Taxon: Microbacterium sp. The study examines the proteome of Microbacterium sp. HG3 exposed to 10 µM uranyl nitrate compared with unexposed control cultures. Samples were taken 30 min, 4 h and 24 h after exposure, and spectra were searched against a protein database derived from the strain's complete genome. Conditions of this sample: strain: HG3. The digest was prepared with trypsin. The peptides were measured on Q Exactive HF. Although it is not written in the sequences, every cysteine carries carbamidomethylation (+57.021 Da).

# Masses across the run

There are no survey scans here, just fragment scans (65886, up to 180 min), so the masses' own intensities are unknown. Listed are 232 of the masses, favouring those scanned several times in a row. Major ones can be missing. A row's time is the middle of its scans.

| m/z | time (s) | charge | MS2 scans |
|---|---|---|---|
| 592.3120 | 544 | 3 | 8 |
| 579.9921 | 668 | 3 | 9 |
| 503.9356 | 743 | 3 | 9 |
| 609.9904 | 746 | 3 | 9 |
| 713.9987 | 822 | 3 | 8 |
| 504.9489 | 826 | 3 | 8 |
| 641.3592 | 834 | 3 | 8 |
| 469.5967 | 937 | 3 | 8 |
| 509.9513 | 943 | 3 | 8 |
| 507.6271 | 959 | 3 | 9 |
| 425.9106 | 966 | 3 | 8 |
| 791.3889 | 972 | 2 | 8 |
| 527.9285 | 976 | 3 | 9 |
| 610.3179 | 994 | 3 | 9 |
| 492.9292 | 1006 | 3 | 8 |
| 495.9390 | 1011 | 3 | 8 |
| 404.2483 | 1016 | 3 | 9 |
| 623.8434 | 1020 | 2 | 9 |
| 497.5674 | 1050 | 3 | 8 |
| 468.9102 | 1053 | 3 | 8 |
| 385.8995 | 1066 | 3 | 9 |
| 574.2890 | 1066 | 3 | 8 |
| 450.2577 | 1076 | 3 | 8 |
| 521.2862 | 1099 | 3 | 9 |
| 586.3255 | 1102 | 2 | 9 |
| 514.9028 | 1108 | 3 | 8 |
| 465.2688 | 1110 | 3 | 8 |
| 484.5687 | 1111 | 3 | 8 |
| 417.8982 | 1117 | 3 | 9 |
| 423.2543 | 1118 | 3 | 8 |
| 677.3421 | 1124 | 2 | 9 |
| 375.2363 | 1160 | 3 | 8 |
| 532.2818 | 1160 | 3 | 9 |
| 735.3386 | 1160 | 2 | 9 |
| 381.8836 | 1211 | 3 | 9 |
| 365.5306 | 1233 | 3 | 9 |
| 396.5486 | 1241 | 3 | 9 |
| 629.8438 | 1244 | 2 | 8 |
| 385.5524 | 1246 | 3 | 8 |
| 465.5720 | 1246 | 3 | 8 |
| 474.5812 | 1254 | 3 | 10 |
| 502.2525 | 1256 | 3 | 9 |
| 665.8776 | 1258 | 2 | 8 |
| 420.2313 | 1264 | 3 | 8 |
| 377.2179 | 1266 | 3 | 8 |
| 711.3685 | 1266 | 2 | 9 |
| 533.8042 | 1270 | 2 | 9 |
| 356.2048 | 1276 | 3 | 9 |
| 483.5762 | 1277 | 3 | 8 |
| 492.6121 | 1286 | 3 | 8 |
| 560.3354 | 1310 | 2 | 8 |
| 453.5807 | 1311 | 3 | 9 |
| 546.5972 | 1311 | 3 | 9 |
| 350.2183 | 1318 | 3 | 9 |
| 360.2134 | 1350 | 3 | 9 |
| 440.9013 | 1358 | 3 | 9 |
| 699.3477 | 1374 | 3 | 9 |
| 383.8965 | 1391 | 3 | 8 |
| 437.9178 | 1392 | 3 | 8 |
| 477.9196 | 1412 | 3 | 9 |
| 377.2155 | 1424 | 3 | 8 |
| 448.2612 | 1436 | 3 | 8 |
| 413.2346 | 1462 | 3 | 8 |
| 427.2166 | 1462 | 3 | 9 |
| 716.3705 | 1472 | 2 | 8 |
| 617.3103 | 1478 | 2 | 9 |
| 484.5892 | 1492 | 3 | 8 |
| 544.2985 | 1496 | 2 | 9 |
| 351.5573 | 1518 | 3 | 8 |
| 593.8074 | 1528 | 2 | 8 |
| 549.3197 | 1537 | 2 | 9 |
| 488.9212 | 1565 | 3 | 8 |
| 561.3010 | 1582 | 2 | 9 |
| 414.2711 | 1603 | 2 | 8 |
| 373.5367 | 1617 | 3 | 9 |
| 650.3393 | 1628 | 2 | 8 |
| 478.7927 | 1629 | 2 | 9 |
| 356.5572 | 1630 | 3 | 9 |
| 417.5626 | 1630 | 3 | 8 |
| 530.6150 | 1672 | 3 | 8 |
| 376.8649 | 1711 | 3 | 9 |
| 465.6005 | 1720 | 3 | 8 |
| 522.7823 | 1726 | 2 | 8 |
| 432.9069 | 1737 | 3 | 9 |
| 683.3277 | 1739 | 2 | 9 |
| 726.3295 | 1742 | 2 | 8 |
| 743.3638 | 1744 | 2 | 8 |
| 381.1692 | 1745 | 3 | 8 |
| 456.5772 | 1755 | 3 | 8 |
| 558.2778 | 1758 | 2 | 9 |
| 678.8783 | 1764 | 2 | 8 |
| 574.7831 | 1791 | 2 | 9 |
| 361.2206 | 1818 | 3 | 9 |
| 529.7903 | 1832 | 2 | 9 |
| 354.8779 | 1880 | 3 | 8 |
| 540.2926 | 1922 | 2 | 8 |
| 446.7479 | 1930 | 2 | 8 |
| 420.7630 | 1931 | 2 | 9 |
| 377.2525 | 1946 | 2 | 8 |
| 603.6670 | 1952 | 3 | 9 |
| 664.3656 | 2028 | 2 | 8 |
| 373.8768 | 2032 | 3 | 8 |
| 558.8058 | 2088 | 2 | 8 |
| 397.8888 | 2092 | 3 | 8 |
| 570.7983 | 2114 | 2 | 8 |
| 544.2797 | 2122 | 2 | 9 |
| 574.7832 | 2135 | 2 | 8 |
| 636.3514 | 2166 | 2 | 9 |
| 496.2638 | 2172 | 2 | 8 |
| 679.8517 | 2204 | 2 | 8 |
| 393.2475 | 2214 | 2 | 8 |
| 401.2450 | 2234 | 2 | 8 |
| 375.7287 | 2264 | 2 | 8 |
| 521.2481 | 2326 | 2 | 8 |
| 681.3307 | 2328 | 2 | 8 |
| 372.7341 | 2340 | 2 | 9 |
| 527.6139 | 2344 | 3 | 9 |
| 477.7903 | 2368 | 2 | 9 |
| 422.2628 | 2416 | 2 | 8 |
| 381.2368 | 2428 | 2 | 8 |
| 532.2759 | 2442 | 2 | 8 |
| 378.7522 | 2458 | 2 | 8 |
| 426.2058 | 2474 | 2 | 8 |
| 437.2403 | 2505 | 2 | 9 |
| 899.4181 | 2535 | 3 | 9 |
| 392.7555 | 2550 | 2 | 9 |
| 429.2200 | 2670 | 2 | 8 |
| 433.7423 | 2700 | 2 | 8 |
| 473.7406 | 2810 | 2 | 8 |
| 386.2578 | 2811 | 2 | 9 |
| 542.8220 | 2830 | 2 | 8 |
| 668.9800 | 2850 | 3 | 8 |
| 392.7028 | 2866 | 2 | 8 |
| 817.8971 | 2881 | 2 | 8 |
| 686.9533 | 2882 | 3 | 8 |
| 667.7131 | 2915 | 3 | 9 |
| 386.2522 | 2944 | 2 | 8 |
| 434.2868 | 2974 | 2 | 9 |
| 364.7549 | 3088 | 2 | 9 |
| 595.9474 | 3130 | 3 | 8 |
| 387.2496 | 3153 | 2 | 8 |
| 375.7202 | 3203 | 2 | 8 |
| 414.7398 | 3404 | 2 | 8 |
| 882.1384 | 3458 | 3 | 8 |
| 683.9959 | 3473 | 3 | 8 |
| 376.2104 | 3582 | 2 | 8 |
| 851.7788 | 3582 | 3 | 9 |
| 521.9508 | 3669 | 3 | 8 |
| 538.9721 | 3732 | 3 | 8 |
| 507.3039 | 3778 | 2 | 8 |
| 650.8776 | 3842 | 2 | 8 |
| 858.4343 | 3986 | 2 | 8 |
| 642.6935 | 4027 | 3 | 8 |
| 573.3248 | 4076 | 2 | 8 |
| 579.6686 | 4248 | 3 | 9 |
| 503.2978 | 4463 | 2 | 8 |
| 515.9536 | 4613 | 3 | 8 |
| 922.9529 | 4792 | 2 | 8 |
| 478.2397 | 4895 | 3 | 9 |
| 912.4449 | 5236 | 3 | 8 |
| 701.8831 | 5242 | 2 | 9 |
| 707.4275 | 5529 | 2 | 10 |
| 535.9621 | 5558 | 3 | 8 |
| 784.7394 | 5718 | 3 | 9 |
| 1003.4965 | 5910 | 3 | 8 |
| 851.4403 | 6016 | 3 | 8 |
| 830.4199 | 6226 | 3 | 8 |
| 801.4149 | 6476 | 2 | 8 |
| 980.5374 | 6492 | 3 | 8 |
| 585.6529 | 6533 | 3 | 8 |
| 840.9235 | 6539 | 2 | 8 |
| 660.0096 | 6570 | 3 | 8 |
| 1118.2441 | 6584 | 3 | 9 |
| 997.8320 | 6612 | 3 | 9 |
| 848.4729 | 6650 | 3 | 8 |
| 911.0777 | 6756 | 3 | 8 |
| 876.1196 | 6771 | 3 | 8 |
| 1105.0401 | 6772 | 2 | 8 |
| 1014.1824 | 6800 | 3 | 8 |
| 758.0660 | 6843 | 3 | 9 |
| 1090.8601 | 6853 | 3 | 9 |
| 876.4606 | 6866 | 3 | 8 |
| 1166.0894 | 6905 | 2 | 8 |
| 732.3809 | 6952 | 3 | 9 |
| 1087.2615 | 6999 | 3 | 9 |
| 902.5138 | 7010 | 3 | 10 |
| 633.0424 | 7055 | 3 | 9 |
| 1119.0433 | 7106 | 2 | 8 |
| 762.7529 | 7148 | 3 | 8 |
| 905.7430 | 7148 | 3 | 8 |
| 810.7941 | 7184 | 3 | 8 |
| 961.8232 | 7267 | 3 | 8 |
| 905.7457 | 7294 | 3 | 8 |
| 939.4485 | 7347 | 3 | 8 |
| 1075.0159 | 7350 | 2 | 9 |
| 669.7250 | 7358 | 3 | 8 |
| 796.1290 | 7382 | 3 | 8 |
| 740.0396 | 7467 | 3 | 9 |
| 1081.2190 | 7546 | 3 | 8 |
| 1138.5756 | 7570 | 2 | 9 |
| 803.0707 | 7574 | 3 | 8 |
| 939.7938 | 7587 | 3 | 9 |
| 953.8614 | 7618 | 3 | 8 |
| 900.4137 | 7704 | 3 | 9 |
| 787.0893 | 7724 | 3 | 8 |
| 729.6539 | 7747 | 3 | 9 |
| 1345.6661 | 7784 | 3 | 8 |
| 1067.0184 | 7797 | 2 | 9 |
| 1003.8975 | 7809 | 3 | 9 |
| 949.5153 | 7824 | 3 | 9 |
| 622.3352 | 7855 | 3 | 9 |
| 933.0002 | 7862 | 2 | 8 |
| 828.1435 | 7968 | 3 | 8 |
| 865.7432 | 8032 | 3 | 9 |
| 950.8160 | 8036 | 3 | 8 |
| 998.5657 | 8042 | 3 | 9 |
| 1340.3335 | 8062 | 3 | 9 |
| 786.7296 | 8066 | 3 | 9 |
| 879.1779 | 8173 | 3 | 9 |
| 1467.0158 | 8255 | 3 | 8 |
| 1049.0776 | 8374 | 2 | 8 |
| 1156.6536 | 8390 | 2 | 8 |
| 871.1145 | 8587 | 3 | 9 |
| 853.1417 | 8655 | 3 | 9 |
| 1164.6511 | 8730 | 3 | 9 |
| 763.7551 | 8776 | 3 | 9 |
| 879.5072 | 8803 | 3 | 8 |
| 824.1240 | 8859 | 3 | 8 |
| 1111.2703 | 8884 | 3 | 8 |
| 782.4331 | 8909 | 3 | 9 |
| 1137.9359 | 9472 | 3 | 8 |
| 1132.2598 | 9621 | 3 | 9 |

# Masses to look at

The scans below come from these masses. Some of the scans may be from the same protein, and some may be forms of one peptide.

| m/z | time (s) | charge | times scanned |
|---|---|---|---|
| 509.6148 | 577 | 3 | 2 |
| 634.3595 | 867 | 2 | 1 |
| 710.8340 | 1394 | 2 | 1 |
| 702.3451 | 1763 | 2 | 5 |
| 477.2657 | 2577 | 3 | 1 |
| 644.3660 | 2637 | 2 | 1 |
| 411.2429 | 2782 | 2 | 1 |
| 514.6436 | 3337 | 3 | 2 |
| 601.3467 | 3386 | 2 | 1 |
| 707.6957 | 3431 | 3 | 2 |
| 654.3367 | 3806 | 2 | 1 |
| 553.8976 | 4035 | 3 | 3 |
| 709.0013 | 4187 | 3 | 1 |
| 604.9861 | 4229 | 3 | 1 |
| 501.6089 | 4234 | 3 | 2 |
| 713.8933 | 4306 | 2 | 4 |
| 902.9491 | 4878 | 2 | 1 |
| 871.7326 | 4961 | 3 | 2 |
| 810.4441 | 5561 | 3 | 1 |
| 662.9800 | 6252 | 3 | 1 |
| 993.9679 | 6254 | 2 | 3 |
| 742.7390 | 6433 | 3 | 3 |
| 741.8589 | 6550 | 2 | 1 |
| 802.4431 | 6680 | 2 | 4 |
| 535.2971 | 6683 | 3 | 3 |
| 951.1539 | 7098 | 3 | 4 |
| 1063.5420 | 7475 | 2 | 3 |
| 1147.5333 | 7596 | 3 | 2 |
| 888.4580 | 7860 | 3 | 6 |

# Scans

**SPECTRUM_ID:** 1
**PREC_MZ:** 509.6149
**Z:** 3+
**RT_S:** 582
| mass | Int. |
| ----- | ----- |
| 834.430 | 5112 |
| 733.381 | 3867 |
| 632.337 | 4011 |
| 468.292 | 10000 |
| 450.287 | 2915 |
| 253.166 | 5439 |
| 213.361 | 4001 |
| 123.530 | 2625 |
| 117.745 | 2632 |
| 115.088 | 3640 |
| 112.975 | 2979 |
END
Call: LRPTPQTTSEQLR (90%)
Ions assigned: 468.292 (b4); 253.166 (b2-NH3); 834.430 (y7); 632.337 (y5); 733.381 (y6); 450.287 (b4-H2O)

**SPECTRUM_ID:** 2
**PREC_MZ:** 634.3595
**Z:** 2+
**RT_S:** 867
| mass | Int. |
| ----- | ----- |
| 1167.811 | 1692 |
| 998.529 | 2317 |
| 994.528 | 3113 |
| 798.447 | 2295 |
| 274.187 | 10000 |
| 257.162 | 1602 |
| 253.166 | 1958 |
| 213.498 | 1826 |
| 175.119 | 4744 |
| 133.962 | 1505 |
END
Call: LRAEGAVPAEVR (90%)
Ions assigned: 274.187 (y2); 175.119 (y1); 994.528 (b10); 998.529 (y10); 798.447 (y8); 253.166 (b2-NH3); 257.162 (y2-NH3)

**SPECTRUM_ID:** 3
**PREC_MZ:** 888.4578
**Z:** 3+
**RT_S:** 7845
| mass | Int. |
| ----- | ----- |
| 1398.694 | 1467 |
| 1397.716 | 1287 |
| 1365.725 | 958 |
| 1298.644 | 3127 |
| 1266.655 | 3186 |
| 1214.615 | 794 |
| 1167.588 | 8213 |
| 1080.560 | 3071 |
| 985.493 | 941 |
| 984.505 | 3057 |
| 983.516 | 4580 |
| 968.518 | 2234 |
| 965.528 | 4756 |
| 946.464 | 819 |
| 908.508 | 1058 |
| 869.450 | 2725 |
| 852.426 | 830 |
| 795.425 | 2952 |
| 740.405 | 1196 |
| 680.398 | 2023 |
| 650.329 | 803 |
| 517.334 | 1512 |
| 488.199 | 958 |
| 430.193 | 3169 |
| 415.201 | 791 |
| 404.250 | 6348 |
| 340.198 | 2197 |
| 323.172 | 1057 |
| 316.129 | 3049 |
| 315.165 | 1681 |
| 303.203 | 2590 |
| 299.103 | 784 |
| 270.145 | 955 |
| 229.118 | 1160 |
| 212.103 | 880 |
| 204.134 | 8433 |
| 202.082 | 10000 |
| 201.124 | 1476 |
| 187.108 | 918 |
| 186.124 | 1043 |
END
Call: SNIDPNKTLWEVVSDGLDYITVGK (99%)
Source protein: Energy-dependent translational throttle protein EttA (ettA, A0ACD4B1E5, Microbacterium maritypicum)
Ions assigned: 202.082 (b2); 204.134 (y2); 1167.588 (y11); 404.250 (y4); 965.528 (y9); 983.516 (b9); 1266.655 (y12); 430.193 (b4); 1298.644 (b11); 1080.560 (y10); 316.129 (internal WE); 795.425 (y7); 303.203 (y3); 340.198 (internal PNK); 680.398 (y6); 315.165 (b3); 517.334 (y5); 201.124 (internal TV); 1397.716 (b12); 740.405 (internal PNKTLW); 229.118 (internal ID); 908.508 (y8); 186.124 (y2-H2O); 1365.725 (y13); 187.108 (y2-NH3); 212.103 (internal PN); 852.426 (b8-H2O); 415.201 (internal WEV)

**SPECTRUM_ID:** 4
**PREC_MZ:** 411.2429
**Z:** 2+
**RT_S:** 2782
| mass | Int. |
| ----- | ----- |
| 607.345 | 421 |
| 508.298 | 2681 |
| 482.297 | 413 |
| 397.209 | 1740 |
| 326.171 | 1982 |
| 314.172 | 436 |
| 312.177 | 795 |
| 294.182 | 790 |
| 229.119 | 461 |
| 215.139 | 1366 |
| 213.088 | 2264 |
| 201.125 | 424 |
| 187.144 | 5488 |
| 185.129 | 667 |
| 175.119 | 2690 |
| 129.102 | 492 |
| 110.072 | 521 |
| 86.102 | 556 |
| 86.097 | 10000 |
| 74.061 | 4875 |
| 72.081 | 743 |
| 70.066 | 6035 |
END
Call: TILAEFK (75%) / something unlisted (25%)
Ions assigned: 86.097 (immonium L/I); 187.144 (a2); 74.061 (a1); 215.139 (b2); 294.182 (y2); 185.129 (internal LA); 129.102 (y1-H2O); 314.172 (internal LAE); 607.345 (y5)

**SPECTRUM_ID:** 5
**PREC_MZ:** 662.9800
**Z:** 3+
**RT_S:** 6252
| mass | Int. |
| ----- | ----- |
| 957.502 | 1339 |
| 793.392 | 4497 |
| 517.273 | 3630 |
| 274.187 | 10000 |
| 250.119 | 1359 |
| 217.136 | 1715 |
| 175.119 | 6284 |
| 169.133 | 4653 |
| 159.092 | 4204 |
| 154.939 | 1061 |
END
Call: LMTEWGFTDLEFQDVR (90%)
Ions assigned: 274.187 (y2); 175.119 (y1); 793.392 (y6); 159.092 (immonium W); 517.273 (y4); 217.136 (a2)

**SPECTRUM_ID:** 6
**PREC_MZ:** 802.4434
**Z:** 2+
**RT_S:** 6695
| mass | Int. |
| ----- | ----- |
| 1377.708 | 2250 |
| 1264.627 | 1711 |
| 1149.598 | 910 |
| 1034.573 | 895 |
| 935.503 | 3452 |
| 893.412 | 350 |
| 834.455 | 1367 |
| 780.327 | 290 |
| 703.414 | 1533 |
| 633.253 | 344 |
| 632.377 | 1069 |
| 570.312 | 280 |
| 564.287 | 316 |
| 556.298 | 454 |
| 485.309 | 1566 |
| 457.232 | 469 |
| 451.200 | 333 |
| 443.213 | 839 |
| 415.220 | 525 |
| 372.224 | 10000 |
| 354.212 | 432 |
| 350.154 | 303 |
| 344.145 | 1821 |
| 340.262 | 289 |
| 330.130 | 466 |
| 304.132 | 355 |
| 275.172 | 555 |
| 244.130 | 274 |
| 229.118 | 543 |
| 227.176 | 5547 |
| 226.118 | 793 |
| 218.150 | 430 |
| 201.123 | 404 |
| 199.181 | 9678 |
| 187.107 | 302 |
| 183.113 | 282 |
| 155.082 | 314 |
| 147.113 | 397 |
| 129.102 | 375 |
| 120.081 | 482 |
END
Call: LILDDVTMAFLPGAK (99%)
Source protein: Energy-dependent translational throttle protein EttA (ettA, A0ACD4B1E5, Microbacterium maritypicum)
Ions assigned: 372.224 (y4); 199.181 (a2); 227.176 (b2); 935.503 (y9); 1377.708 (y13); 344.145 (internal LDD); 1264.627 (y12); 485.309 (y5); 703.414 (y7); 834.455 (y8); 632.377 (y6); 1149.598 (y11); 1034.573 (y10); 443.213 (internal LDDV); 226.118 (internal PGA); 275.172 (y3); 229.118 (internal LD); 120.081 (immonium F); 457.232 (internal ILDD); 330.130 (internal DDV); 354.212 (y4-H2O); 218.150 (y2); 201.123 (y2-NH3); 147.113 (y1); 129.102 (y1-H2O); 304.132 (internal TMA); 451.200 (internal TMAF); 155.082 (internal PG); 350.154 (internal MAF); 340.262 (b3); 570.312 (b5)

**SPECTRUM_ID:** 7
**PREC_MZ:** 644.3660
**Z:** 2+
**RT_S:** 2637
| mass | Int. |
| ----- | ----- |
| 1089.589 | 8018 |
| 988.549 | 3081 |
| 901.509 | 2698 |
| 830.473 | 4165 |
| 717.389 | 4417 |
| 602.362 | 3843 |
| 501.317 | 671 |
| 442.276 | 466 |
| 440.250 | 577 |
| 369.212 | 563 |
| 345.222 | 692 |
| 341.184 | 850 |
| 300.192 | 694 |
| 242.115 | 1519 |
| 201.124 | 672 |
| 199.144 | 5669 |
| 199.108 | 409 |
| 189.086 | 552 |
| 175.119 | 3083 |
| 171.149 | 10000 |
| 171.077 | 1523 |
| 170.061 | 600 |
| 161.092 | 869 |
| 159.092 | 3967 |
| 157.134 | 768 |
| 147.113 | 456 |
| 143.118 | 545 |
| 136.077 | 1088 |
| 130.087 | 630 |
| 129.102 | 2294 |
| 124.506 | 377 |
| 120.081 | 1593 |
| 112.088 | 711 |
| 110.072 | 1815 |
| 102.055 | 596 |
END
Call: VVTSAIDTGVGIR (99%)
Source protein: MFS transporter (F6W70_08230, A0AAD3X6Z8, Microbacterium maritypicum)
Ions assigned: 171.149 (a2); 1089.589 (y11); 199.144 (b2); 717.389 (y7); 830.473 (y8); 602.362 (y6); 175.119 (y1); 988.549 (y10); 901.509 (y9); 171.077 (internal TS-H2O); 161.092 (internal TS-CO); 112.088 (immonium R-NH3); 300.192 (b3); 345.222 (y3); 201.124 (internal VT); 501.317 (y5); 440.250 (b5-H2O); 369.212 (b4-H2O); 189.086 (internal TS)

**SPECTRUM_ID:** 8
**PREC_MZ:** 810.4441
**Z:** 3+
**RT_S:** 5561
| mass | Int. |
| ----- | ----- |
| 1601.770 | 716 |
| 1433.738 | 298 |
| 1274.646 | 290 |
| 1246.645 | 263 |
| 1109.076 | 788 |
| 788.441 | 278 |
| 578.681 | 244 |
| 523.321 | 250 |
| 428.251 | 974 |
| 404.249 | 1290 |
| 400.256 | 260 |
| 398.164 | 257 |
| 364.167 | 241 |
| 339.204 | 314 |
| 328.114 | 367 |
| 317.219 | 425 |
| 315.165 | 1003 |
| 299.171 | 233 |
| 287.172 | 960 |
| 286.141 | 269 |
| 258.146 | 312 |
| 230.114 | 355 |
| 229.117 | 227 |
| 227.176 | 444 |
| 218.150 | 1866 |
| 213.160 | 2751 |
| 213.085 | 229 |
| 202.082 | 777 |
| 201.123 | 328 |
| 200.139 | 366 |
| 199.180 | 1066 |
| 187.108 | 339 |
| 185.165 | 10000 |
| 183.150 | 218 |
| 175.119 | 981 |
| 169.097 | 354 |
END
Call: unassigned

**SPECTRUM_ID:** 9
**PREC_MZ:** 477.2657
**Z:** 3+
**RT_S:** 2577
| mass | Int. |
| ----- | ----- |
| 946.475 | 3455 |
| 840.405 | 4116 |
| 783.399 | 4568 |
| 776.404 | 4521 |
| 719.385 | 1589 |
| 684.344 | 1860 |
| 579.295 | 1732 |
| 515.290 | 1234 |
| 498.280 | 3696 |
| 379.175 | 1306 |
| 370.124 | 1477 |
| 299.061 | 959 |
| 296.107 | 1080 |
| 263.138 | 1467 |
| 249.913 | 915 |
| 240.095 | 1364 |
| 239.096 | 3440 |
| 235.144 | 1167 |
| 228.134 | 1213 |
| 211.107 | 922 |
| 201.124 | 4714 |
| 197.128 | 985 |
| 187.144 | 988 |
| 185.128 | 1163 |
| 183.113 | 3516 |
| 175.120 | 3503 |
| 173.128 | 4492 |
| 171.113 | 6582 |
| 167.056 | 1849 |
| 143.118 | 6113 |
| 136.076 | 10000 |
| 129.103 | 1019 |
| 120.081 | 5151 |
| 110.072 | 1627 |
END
Call: VALTVYVADHSVR (99%)
Ions assigned: 136.076 (immonium Y); 171.113 (b2); 143.118 (a2); 201.124 (internal TV); 783.399 (y7); 173.128 (internal TV-CO); 498.280 (y4); 183.113 (internal TV-H2O); 175.120 (y1); 946.475 (y8); 684.344 (y6); 110.072 (immonium H); 263.138 (internal VY); 235.144 (internal VY-CO); 185.128 (internal AL)
Looks chimeric with: IGGFSLGM[Oxidation]R [z=2] - 228.134 (b3); 379.175 (y3); 579.295 (y5); 840.405 (y8)

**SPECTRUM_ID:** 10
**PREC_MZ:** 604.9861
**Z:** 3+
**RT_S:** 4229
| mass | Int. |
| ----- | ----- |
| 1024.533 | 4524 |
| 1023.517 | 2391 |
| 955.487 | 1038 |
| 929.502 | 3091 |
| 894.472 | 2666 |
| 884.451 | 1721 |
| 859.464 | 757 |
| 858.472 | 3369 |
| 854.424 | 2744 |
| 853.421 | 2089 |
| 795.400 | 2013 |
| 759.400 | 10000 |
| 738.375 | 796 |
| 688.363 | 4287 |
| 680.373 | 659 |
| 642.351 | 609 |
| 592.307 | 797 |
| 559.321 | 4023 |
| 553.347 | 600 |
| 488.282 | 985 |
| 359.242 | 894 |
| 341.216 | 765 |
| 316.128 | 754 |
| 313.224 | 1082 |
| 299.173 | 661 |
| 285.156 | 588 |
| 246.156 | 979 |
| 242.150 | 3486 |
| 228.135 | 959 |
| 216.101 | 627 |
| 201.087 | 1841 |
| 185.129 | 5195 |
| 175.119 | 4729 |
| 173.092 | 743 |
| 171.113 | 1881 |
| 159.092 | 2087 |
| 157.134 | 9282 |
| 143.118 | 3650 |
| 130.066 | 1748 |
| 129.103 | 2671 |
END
Call: IAGVAGDTAQAVAEAELAR (99%)
Ions assigned: 759.400 (y7); 157.134 (a2); 185.129 (b2); 175.119 (y1); 688.363 (y6); 559.321 (y5); 143.118 (internal VA-CO); 242.150 (b3); 858.472 (y8); 929.502 (y9); 171.113 (internal VA); 201.087 (internal AE); 884.451 (b10); 313.224 (a4); 955.487 (b11); 488.282 (y4); 246.156 (y2); 228.135 (internal AGV); 359.242 (y3); 738.375 (b9-H2O); 341.216 (b4); 173.092 (internal TA); 299.173 (internal QAV); 285.156 (internal GVAG)

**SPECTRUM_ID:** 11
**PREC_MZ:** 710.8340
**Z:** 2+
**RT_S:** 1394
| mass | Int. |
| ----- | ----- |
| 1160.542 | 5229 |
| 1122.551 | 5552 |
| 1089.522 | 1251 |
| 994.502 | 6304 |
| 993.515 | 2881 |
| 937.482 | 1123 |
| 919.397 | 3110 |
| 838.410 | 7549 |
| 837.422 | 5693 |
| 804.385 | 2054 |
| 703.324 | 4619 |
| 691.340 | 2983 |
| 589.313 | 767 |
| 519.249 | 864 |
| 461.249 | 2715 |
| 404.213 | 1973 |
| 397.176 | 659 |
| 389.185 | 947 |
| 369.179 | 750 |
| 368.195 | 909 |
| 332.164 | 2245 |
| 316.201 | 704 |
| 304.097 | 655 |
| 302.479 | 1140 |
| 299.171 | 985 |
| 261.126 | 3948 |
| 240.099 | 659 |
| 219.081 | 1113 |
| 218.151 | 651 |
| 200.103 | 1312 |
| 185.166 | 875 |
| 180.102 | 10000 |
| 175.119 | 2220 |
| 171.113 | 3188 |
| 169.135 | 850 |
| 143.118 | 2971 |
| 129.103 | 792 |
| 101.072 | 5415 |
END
Call: IM[Oxidation]AGLDTPSN[Deamidated]GEAK (98%)
Source protein: Energy-dependent translational throttle protein EttA (ettA, A0ACD4B1E5, Microbacterium maritypicum)
Ions assigned: 1160.542 (y12); 703.324 (y7); 261.126 (b2); 919.397 (y9); 332.164 (b3); 804.385 (y8); 404.213 (y4); 389.185 (b4); 519.249 (y5); 129.103 (y1-H2O); 218.151 (y2)

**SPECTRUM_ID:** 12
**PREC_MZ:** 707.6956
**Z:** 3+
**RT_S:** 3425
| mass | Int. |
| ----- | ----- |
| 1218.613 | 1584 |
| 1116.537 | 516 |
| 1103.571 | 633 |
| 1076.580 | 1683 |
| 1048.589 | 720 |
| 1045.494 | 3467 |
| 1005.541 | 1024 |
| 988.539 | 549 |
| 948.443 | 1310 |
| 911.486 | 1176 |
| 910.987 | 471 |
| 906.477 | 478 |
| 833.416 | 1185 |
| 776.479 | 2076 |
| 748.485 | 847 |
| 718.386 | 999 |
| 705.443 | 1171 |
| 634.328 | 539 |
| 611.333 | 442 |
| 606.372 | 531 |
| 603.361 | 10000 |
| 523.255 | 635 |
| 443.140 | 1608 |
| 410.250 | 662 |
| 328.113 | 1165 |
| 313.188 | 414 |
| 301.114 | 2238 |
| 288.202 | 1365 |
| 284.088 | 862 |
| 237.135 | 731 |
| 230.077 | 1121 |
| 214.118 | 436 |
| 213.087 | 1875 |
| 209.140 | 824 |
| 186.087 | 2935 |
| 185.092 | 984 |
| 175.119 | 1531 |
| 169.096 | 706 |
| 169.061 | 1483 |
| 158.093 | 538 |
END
Call: ANDPGVRPVVAPDDDPAFLR (99%)
Ions assigned: 603.361 (y5); 1045.494 (y9); 186.087 (b2); 301.114 (b3); 213.087 (internal DP); 1076.580 (b11); 443.140 (internal PDDD); 175.119 (y1); 169.061 (b2-NH3); 288.202 (y2); 948.443 (y8); 833.416 (y7); 328.113 (internal PDD); 230.077 (internal ND); 1005.541 (b10); 718.386 (y6); 185.092 (internal DP-CO); 284.088 (b3-NH3); 1048.589 (a11); 169.096 (internal AP); 410.250 (internal PGVR); 523.255 (y9 2+); 158.093 (a2); 606.372 (internal PGVRPV); 1116.537 (y10); 906.477 (b9); 910.987 (y17 2+)

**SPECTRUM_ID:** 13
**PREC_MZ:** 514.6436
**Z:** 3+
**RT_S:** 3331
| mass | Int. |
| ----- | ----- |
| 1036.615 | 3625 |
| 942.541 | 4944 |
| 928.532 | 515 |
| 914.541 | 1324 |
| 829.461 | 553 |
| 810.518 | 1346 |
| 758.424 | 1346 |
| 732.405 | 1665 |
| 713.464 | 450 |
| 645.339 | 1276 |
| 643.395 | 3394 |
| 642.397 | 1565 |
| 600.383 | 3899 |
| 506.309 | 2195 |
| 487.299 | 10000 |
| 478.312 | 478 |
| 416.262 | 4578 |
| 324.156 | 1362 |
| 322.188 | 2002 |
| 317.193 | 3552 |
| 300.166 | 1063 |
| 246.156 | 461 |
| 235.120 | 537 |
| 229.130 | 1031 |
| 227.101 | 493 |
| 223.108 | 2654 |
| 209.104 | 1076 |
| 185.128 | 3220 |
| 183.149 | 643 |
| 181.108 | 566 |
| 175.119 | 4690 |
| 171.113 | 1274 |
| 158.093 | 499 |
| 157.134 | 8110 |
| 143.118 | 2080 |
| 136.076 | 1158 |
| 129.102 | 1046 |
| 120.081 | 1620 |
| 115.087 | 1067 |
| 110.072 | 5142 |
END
Call: ALLAHPEPLIAVAAR (99%)
Ions assigned: 487.299 (y5); 157.134 (a2); 110.072 (immonium H); 942.541 (b9); 175.119 (y1); 416.262 (y4); 600.383 (y6); 1036.615 (y10); 317.193 (y3); 185.128 (b2); 506.309 (b5); 143.118 (internal AV-CO); 322.188 (internal LAH); 732.405 (b7); 324.156 (internal PEP); 810.518 (y8); 914.541 (a9); 171.113 (internal AV); 209.104 (internal AH); 300.166 (y3-NH3); 229.130 (y2-NH3); 181.108 (internal AH-CO); 829.461 (b8); 235.120 (internal HP); 158.093 (y1-NH3); 227.101 (internal PE); 478.312 (a5); 246.156 (y2); 713.464 (y7)

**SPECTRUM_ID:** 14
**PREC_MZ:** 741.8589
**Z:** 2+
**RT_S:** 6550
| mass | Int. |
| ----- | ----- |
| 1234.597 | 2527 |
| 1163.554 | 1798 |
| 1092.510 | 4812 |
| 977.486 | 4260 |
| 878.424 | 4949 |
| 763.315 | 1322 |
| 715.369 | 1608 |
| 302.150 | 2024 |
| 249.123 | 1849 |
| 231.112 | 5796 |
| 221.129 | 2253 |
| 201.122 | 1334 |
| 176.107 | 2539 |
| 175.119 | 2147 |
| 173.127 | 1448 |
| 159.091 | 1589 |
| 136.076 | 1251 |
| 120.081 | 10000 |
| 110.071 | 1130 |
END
Call: FTAADVYYFVMR (99%)
Source protein: Na+/H+ antiporter subunit A (NMQ05_00305, A0ACD4B6T3, Microbacterium maritypicum)
Ions assigned: 120.081 (immonium F); 231.112 (b2-H2O); 878.424 (y6); 1092.510 (y8); 977.486 (y7); 1234.597 (y10); 221.129 (a2); 175.119 (y1); 302.150 (b3-H2O); 249.123 (b2); 1163.554 (y9); 715.369 (y5); 136.076 (immonium Y)

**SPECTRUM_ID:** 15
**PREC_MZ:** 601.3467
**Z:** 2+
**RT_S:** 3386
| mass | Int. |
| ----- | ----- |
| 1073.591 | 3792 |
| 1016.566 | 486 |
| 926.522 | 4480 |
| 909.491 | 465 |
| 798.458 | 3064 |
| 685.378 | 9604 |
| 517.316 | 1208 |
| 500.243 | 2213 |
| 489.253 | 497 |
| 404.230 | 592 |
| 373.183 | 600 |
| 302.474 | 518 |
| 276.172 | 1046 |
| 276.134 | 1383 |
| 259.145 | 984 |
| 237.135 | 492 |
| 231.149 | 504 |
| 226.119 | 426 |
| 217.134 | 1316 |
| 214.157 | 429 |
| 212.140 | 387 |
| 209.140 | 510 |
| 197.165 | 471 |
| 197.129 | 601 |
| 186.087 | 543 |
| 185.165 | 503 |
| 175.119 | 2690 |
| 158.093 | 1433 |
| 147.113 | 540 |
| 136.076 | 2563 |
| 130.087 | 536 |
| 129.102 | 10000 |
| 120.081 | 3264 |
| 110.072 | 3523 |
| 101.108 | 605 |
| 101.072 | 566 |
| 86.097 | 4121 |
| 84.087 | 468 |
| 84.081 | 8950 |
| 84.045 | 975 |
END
Call: KFQLPVAGWR (99%)
Ions assigned: 685.378 (y6); 84.081 (immonium K-NH3); 926.522 (y8); 86.097 (immonium L/I); 1073.591 (y9); 120.081 (immonium F); 798.458 (y7); 175.119 (y1); 158.093 (y1-NH3); 276.134 (internal FQ); 517.316 (b4); 276.172 (b2); 259.145 (b2-NH3); 84.045 (immonium Q-NH3); 101.108 (a1); 197.129 (internal PV); 404.230 (b3); 101.072 (immonium Q); 489.253 (y4); 909.491 (y8-NH3)

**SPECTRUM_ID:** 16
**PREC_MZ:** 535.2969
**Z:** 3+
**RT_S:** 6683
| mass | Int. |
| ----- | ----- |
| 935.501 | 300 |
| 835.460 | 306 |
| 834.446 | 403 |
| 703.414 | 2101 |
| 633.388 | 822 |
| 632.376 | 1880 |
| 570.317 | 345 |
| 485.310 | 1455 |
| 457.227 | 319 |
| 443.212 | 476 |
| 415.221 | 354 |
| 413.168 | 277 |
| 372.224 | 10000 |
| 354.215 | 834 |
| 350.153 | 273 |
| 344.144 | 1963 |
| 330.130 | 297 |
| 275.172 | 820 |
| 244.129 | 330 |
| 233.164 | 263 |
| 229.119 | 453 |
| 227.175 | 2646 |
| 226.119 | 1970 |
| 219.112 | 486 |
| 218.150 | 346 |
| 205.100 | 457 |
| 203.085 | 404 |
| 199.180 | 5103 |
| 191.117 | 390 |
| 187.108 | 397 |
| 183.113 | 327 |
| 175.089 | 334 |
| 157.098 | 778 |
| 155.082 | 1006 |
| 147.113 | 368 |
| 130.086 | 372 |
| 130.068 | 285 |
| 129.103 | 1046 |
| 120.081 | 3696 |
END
Same neutral mass as scan 6, in a different charge state and at about the same time. Shared peaks include scan 6's y1, y2, y3, y4, y5, y6, y7 and y9.
Call: LILDDVTMAFLPGAK (99%)
Source protein: Energy-dependent translational throttle protein EttA (ettA, A0ACD4B1E5, Microbacterium maritypicum)
Ions assigned: 372.224 (y4); 199.180 (a2); 120.081 (immonium F); 227.175 (b2); 703.414 (y7); 226.119 (internal PGA); 344.144 (internal LDD); 632.376 (y6); 485.310 (y5); 129.103 (y1-H2O); 155.082 (internal PG); 354.215 (y4-H2O); 275.172 (y3); 219.112 (internal AF); 443.212 (internal LDDV); 229.119 (internal LD); 203.085 (internal MA); 191.117 (internal AF-CO); 130.086 (y1-NH3); 147.113 (y1); 218.150 (y2); 570.317 (b5); 175.089 (internal MA-CO); 457.227 (internal ILDD); 935.501 (y9); 330.130 (internal DDV); 350.153 (internal MAF)

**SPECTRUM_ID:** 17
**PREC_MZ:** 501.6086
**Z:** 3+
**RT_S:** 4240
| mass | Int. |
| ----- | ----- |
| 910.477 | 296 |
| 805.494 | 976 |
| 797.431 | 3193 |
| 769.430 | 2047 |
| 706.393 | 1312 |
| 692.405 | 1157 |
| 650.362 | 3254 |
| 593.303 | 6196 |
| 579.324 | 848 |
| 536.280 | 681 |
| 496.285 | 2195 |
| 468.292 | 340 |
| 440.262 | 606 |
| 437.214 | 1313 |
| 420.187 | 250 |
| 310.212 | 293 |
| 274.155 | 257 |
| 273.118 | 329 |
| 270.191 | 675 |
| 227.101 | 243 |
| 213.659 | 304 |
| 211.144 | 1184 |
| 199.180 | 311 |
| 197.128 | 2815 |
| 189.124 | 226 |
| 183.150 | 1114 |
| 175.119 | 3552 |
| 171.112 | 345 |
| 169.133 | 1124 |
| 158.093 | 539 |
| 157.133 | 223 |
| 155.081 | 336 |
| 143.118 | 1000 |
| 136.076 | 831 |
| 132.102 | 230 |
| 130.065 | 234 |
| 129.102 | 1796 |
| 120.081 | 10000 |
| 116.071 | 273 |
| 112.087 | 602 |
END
Call: RLPEPGFIGVFDR (99%)
Ions assigned: 120.081 (immonium F); 593.303 (y5); 175.119 (y1); 650.362 (b6); 797.431 (b7); 496.285 (b4); 769.430 (a7); 437.214 (y3); 706.393 (y6); 211.144 (internal LP); 183.150 (internal LP-CO); 143.118 (internal IG-CO); 536.280 (y4); 270.191 (b2); 112.087 (immonium R-NH3); 158.093 (y1-NH3); 171.112 (internal IG); 468.292 (a4); 155.081 (internal PG); 273.118 (y2-NH3); 910.477 (y8); 420.187 (y3-NH3); 227.101 (internal PE)
Looks chimeric with: VPLITGVFR [z=2] - 197.128 (b2); 310.212 (b3); 579.324 (y5); 692.405 (y6); 805.494 (y7)

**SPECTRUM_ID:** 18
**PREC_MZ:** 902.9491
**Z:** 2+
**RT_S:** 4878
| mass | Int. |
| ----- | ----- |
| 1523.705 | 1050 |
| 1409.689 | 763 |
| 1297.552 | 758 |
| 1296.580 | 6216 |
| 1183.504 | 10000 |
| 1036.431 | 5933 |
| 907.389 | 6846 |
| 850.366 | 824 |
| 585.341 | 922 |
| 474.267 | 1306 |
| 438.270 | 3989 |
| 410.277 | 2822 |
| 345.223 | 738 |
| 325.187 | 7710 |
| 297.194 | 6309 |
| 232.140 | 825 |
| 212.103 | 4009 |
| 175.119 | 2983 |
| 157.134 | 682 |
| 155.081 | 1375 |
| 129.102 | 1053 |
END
Call: LAPGGLLFEGTCDEIGR (99%)
Ions assigned: 1183.504 (y10); 325.187 (internal PGGL); 907.389 (y8); 1296.580 (y11); 1036.431 (y9); 212.103 (internal PGG); 438.270 (internal PGGLL); 175.119 (y1); 155.081 (internal PG); 474.267 (y4); 1523.705 (y14); 585.341 (internal PGGLLF); 232.140 (y2); 850.366 (y7); 345.223 (y3); 157.134 (a2)

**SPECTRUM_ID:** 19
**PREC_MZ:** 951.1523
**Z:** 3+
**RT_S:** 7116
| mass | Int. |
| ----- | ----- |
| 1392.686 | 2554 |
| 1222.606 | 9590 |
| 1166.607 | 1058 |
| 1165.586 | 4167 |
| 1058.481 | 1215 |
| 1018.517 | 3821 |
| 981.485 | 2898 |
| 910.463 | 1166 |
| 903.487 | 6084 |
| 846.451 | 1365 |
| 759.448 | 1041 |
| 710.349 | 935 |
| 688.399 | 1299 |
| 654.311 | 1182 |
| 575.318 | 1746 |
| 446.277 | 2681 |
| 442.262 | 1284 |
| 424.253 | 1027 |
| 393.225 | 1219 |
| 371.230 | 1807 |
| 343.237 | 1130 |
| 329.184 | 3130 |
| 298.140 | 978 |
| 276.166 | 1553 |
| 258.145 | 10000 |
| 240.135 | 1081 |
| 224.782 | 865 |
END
Call: not identified

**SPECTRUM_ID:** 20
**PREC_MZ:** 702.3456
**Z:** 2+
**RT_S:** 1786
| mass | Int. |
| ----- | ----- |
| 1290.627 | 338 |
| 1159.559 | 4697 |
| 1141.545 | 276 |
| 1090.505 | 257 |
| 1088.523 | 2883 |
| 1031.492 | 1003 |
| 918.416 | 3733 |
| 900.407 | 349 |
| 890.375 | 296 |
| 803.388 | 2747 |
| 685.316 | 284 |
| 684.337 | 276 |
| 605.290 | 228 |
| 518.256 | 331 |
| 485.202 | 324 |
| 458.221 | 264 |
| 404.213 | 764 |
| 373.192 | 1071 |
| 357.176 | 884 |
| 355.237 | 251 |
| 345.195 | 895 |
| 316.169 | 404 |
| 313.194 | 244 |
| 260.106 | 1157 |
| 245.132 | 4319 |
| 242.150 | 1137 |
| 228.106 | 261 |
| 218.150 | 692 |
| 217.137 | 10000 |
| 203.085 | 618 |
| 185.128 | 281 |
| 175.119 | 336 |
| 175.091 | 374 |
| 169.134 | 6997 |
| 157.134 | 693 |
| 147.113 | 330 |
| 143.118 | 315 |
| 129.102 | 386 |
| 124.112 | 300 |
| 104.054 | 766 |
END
Call: IMAGLDTPSNGEAK (99%)
Source protein: Energy-dependent translational throttle protein EttA (ettA, A0ACD4B1E5, Microbacterium maritypicum)
Ions assigned: 217.137 (a2); 1159.559 (y12); 245.132 (b2); 918.416 (y9); 1088.523 (y11); 803.388 (y8); 260.106 (internal MAG); 242.150 (internal AGL); 373.192 (b4); 1031.492 (y10); 345.195 (a4); 357.176 (internal AGLD); 104.054 (immonium M); 404.213 (y4); 218.150 (y2); 203.085 (internal MA); 316.169 (b3); 129.102 (y1-H2O); 175.091 (internal MA-CO); 900.407 (y9-H2O); 518.256 (y5); 147.113 (y1); 485.202 (internal PSNGE); 685.316 (y7-NH3); 1141.545 (y12-H2O); 684.337 (b7-H2O); 605.290 (y6)

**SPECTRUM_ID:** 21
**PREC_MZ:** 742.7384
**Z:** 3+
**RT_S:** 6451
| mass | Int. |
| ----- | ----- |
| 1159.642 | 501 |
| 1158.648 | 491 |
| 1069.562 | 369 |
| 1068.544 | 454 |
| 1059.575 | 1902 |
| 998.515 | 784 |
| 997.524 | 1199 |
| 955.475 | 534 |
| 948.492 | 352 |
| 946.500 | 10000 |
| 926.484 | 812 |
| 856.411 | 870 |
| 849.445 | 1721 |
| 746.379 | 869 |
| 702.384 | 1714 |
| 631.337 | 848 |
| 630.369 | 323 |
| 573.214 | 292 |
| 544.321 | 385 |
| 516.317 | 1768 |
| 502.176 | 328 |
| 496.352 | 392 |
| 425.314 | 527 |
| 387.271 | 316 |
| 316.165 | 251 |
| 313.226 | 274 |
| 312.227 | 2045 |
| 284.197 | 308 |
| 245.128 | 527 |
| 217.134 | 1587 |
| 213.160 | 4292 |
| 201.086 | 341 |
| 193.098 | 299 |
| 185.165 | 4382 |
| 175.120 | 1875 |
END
Call: VIVIAEEGDAAVLPFADEVIR (99%)
Ions assigned: 946.500 (y8); 185.165 (a2); 213.160 (b2); 312.227 (b3); 1059.575 (y9); 175.120 (y1); 516.317 (y4); 849.445 (y7); 702.384 (y6); 217.134 (internal PF-CO); 997.524 (b10); 631.337 (y5); 926.484 (b9); 998.515 (y19-H2O 2+); 245.128 (internal PF); 425.314 (b4); 1159.642 (y10 iso1); 1158.648 (y10); 1068.544 (b11); 496.352 (b5); 201.086 (internal AE); 387.271 (y3); 284.197 (internal VIA); 316.165 (internal PFA)

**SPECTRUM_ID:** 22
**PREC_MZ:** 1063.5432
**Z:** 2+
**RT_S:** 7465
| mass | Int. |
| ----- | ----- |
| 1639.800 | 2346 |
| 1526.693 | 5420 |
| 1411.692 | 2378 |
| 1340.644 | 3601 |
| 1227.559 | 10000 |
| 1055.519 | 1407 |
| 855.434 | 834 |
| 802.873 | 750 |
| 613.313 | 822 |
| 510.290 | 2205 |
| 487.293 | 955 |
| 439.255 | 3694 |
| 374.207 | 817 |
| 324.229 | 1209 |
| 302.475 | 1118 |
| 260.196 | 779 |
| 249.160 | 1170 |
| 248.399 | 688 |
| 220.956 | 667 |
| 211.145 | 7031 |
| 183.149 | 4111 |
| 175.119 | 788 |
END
Call: YLPLIDAIGDAELEQFYR (99%)
Ions assigned: 1227.559 (y10); 211.145 (internal LP); 1526.693 (y13); 183.149 (internal LP-CO); 439.255 (internal PLID); 1340.644 (y11); 1411.692 (y12); 1639.800 (y14); 510.290 (internal PLIDA); 1055.519 (y8); 324.229 (internal LPL); 249.160 (a2); 487.293 (b4); 855.434 (y6); 613.313 (y4); 374.207 (b3); 175.119 (y1)

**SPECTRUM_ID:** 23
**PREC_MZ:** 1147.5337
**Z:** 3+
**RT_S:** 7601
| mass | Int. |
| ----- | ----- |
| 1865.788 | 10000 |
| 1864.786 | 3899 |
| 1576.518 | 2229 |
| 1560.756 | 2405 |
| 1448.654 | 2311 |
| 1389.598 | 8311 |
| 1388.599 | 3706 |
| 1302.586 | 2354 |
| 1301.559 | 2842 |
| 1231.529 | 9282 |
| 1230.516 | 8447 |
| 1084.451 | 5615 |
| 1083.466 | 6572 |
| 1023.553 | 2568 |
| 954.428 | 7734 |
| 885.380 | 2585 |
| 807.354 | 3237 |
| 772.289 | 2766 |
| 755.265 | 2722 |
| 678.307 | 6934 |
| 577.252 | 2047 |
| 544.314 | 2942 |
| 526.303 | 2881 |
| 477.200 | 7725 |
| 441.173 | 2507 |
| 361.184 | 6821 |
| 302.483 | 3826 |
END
Call: TLLSFLPDNNM[Oxidation]AELPSYESAFEFETTDADR picked at isotope +1 (90%)
Source protein: Acyl-CoA carboxylase subunit beta (PWF71_05670, A0AAJ5VDB9, Microbacterium maritypicum)
Ions assigned: 1865.788 (y16 iso1); 1231.529 (y10 iso1); 1230.516 (y10); 1389.598 (y12 iso1); 954.428 (y8); 477.200 (internal PSYE); 678.307 (y6); 361.184 (y3); 1083.466 (y9); 1864.786 (y16); 1388.599 (y12); 807.354 (y7); 544.314 (b5-H2O); 1301.559 (y11); 441.173 (internal PDNN); 577.252 (y5)

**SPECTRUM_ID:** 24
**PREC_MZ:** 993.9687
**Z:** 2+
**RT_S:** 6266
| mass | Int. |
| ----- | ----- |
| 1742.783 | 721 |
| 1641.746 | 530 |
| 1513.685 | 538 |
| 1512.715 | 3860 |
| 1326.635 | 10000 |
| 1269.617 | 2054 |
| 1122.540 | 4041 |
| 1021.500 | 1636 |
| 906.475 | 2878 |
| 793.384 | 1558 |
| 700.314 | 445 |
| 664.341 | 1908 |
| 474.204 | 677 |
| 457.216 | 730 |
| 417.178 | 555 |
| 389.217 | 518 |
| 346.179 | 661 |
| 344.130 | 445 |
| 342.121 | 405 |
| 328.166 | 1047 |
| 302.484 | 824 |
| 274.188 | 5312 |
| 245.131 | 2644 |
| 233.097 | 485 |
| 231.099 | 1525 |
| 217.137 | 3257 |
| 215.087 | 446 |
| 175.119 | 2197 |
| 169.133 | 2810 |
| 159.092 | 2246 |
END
Same neutral mass as scan 5, at another charge and at about the same time. Recurring here: scan 5's y1, y2 and y6.
Call: LMTEWGFTDLEFQDVR (99%)
Ions assigned: 1326.635 (y11); 274.188 (y2); 1122.540 (y9); 1512.715 (y12); 217.137 (a2); 906.475 (y7); 245.131 (b2); 159.092 (immonium W); 175.119 (y1); 1269.617 (y10); 664.341 (y5); 1021.500 (y8); 793.384 (y6); 231.099 (internal TE); 328.166 (b3-H2O); 457.216 (b4-H2O); 1742.783 (y14); 346.179 (b3); 417.178 (internal TEW); 1641.746 (y13); 389.217 (y3); 233.097 (internal MT); 215.087 (internal MT-H2O); 700.314 (b6-H2O)

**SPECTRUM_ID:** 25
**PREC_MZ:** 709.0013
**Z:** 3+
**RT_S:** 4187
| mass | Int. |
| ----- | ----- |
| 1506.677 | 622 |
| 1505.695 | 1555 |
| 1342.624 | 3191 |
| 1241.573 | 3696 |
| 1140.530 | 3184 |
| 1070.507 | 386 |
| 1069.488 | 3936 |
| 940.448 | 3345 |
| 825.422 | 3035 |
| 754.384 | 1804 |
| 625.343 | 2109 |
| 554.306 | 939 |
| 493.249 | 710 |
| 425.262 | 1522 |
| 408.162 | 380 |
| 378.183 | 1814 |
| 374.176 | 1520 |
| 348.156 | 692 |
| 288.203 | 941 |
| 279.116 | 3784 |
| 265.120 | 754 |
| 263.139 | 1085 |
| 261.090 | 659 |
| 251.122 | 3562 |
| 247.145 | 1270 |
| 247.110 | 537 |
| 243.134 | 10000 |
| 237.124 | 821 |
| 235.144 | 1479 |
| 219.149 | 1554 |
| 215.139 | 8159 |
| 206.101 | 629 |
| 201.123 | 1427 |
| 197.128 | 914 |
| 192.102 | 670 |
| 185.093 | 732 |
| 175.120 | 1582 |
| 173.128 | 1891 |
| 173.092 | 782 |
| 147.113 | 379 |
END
Call: LEMFVYTTAEDAEAEHLR (99%)
Ions assigned: 243.134 (b2); 215.139 (a2); 1069.488 (y9); 279.116 (internal MF); 1241.573 (y11); 251.122 (internal MF-CO); 940.448 (y8); 1342.624 (y12); 1140.530 (y10); 825.422 (y7); 625.343 (y5); 378.183 (internal MFV); 754.384 (y6); 175.120 (y1); 1505.695 (y13); 219.149 (internal FV-CO); 425.262 (y3); 374.176 (b3); 235.144 (internal VY-CO); 247.145 (internal FV); 263.139 (internal VY); 288.203 (y2); 554.306 (y4); 237.124 (internal YT-CO); 173.092 (internal TA); 265.120 (internal YT); 261.090 (internal EM); 247.110 (internal YT-H2O); 408.162 (internal EMF)

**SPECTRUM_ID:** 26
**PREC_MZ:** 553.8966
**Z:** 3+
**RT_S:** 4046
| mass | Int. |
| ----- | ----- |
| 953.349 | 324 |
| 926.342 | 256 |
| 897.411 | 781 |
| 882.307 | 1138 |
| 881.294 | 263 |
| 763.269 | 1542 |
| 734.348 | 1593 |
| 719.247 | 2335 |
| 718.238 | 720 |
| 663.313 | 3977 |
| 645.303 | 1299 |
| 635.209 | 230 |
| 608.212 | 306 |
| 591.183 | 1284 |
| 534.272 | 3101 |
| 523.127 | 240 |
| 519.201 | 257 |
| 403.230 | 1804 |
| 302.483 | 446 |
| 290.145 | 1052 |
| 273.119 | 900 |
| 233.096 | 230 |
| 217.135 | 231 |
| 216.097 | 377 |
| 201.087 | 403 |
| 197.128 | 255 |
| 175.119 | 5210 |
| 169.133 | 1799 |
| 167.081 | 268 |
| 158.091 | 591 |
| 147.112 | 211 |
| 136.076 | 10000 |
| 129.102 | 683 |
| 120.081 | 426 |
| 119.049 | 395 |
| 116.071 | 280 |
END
Call: no peptide assigned

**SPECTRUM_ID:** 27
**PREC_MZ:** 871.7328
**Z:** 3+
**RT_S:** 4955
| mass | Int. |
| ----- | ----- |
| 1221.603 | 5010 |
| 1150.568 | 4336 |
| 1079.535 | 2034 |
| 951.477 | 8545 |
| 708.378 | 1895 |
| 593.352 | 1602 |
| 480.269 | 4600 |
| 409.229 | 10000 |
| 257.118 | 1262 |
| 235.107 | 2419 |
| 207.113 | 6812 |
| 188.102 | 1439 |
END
Call: YANTYYSDEWVAAQGWDLAPHR (90%)
Ions assigned: 409.229 (y3); 951.477 (y8); 207.113 (a2); 1221.603 (y11); 480.269 (y4); 1150.568 (y10); 235.107 (b2); 1079.535 (y9); 708.378 (y6); 593.352 (y5)

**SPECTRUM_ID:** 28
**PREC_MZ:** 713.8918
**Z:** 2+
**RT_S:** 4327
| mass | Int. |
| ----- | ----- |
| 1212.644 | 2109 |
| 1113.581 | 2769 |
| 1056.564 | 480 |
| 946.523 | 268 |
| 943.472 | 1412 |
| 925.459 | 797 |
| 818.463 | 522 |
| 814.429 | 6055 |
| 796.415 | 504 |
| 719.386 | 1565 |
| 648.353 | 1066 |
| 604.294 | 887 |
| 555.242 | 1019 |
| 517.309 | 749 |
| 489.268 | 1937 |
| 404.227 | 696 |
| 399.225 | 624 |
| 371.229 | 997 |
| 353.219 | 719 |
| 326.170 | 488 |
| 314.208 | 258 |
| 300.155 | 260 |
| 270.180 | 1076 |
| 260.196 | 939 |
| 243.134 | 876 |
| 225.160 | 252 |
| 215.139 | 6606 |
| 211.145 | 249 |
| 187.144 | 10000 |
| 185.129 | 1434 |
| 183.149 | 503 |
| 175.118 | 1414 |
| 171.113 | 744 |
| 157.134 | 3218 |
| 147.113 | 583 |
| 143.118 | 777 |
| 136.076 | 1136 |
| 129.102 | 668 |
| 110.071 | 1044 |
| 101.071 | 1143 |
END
Call: TIVGLEPLDGGDLK (99%)
Source protein: Energy-dependent translational throttle protein EttA (ettA, A0ACD4B1E5, Microbacterium maritypicum)
Ions assigned: 187.144 (a2); 215.139 (b2); 814.429 (y8); 1113.581 (y11); 1212.644 (y12); 489.268 (y5); 943.472 (y9); 270.180 (internal IVG); 555.242 (internal PLDGGD); 371.229 (b4); 260.196 (y2); 604.294 (y6); 243.134 (internal LE); 925.459 (y9-H2O); 143.118 (internal GL-CO); 171.113 (internal GL); 353.219 (b4-H2O); 129.102 (y1-H2O); 399.225 (internal VGLE); 147.113 (y1); 796.415 (y8-H2O); 183.149 (internal PL-CO); 326.170 (internal PLD); 1056.564 (y10); 300.155 (internal GLE); 314.208 (b3); 211.145 (internal PL)

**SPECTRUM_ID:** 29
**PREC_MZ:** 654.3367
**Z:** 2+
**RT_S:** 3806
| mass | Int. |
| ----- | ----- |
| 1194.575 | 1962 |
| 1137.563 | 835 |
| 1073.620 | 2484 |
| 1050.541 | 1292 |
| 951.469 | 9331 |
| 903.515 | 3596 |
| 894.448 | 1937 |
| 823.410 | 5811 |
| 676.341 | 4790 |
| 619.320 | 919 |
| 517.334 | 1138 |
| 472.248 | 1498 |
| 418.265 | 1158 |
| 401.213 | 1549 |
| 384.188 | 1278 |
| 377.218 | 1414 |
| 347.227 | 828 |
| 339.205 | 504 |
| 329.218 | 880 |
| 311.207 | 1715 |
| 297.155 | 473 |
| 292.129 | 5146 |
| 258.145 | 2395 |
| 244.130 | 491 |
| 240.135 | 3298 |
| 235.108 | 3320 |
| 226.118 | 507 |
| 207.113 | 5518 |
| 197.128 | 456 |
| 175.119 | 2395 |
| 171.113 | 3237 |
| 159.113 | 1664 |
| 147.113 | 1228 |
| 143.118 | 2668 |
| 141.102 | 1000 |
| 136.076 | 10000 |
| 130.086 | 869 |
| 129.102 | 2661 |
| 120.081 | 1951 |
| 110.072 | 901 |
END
Call: IGSVGAFGFAPER (90%)
Ions assigned: 951.469 (y9); 823.410 (y7); 676.341 (y6); 240.135 (b3-H2O); 171.113 (b2); 143.118 (a2); 175.119 (y1); 258.145 (b3); 120.081 (immonium F); 894.448 (y8); 401.213 (y3); 472.248 (y4); 1050.541 (y10); 384.188 (y3-NH3); 619.320 (y5); 1137.563 (y11); 226.118 (internal GSV-H2O); 339.205 (b4-H2O); 244.130 (internal GSV)
Looks chimeric with: YAGLGDTIVATVK [z=2] - 147.113 (y1); 235.108 (b2); 292.129 (b3); 347.227 (y3); 418.265 (y4); 517.334 (y5); 903.515 (y9); 1073.620 (y11)

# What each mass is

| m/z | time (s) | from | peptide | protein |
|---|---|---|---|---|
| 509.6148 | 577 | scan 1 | LRPTPQTTSEQLR | - |
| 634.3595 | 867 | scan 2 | LRAEGAVPAEVR | - |
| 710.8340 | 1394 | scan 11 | IM[Oxidation]AGLDTPSN[Deamidated]GEAK | ettA |
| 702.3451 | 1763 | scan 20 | IMAGLDTPSNGEAK | ettA |
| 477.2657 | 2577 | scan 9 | VALTVYVADHSVR | - |
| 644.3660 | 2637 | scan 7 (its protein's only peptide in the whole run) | VVTSAIDTGVGIR | MFS transporter (A0AAD3X6Z8) (rests on one peptide) |
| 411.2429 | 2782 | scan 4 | TILAEFK (uncertain) | - |
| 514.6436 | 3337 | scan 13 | ALLAHPEPLIAVAAR | - |
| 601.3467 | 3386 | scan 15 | KFQLPVAGWR | - |
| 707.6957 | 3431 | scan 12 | ANDPGVRPVVAPDDDPAFLR | - |
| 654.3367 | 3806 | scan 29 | IGSVGAFGFAPER | - |
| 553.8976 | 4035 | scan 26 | unlabelled | - |
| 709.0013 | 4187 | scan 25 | LEMFVYTTAEDAEAEHLR | - |
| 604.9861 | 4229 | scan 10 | IAGVAGDTAQAVAEAELAR | - |
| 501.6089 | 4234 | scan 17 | RLPEPGFIGVFDR | - |
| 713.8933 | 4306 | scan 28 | TIVGLEPLDGGDLK | ettA |
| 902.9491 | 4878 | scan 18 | LAPGGLLFEGTCDEIGR | - |
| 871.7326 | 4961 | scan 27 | YANTYYSDEWVAAQGWDLAPHR | - |
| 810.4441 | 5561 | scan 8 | unlabelled | - |
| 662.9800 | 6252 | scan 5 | LMTEWGFTDLEFQDVR | - |
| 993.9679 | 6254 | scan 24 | LMTEWGFTDLEFQDVR | - |
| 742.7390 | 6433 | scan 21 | VIVIAEEGDAAVLPFADEVIR | - |
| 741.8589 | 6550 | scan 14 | FTAADVYYFVMR | Na+/H+ antiporter subunit A (A0ACD4B6T3) |
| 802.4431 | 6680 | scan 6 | LILDDVTMAFLPGAK | ettA |
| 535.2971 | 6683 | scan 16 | LILDDVTMAFLPGAK | ettA |
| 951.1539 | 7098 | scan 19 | unlabelled | - |
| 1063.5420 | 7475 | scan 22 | YLPLIDAIGDAELEQFYR | - |
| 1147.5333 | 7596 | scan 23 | TLLSFLPDNNM[Oxidation]AELPSYESAFEFETTDADR picked at isotope +1 | Acyl-CoA carboxylase subunit beta (A0AAJ5VDB9) |
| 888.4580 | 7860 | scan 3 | SNIDPNKTLWEVVSDGLDYITVGK | ettA |

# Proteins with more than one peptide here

- Scans 3, 6, 11, 16, 20 and 28: 4 peptides of Energy-dependent translational throttle protein EttA (ettA, A0ACD4B1E5, Microbacterium maritypicum). These scans cover residues 19-33, 50-63, 367-380 and 395-418 of its 559 residues.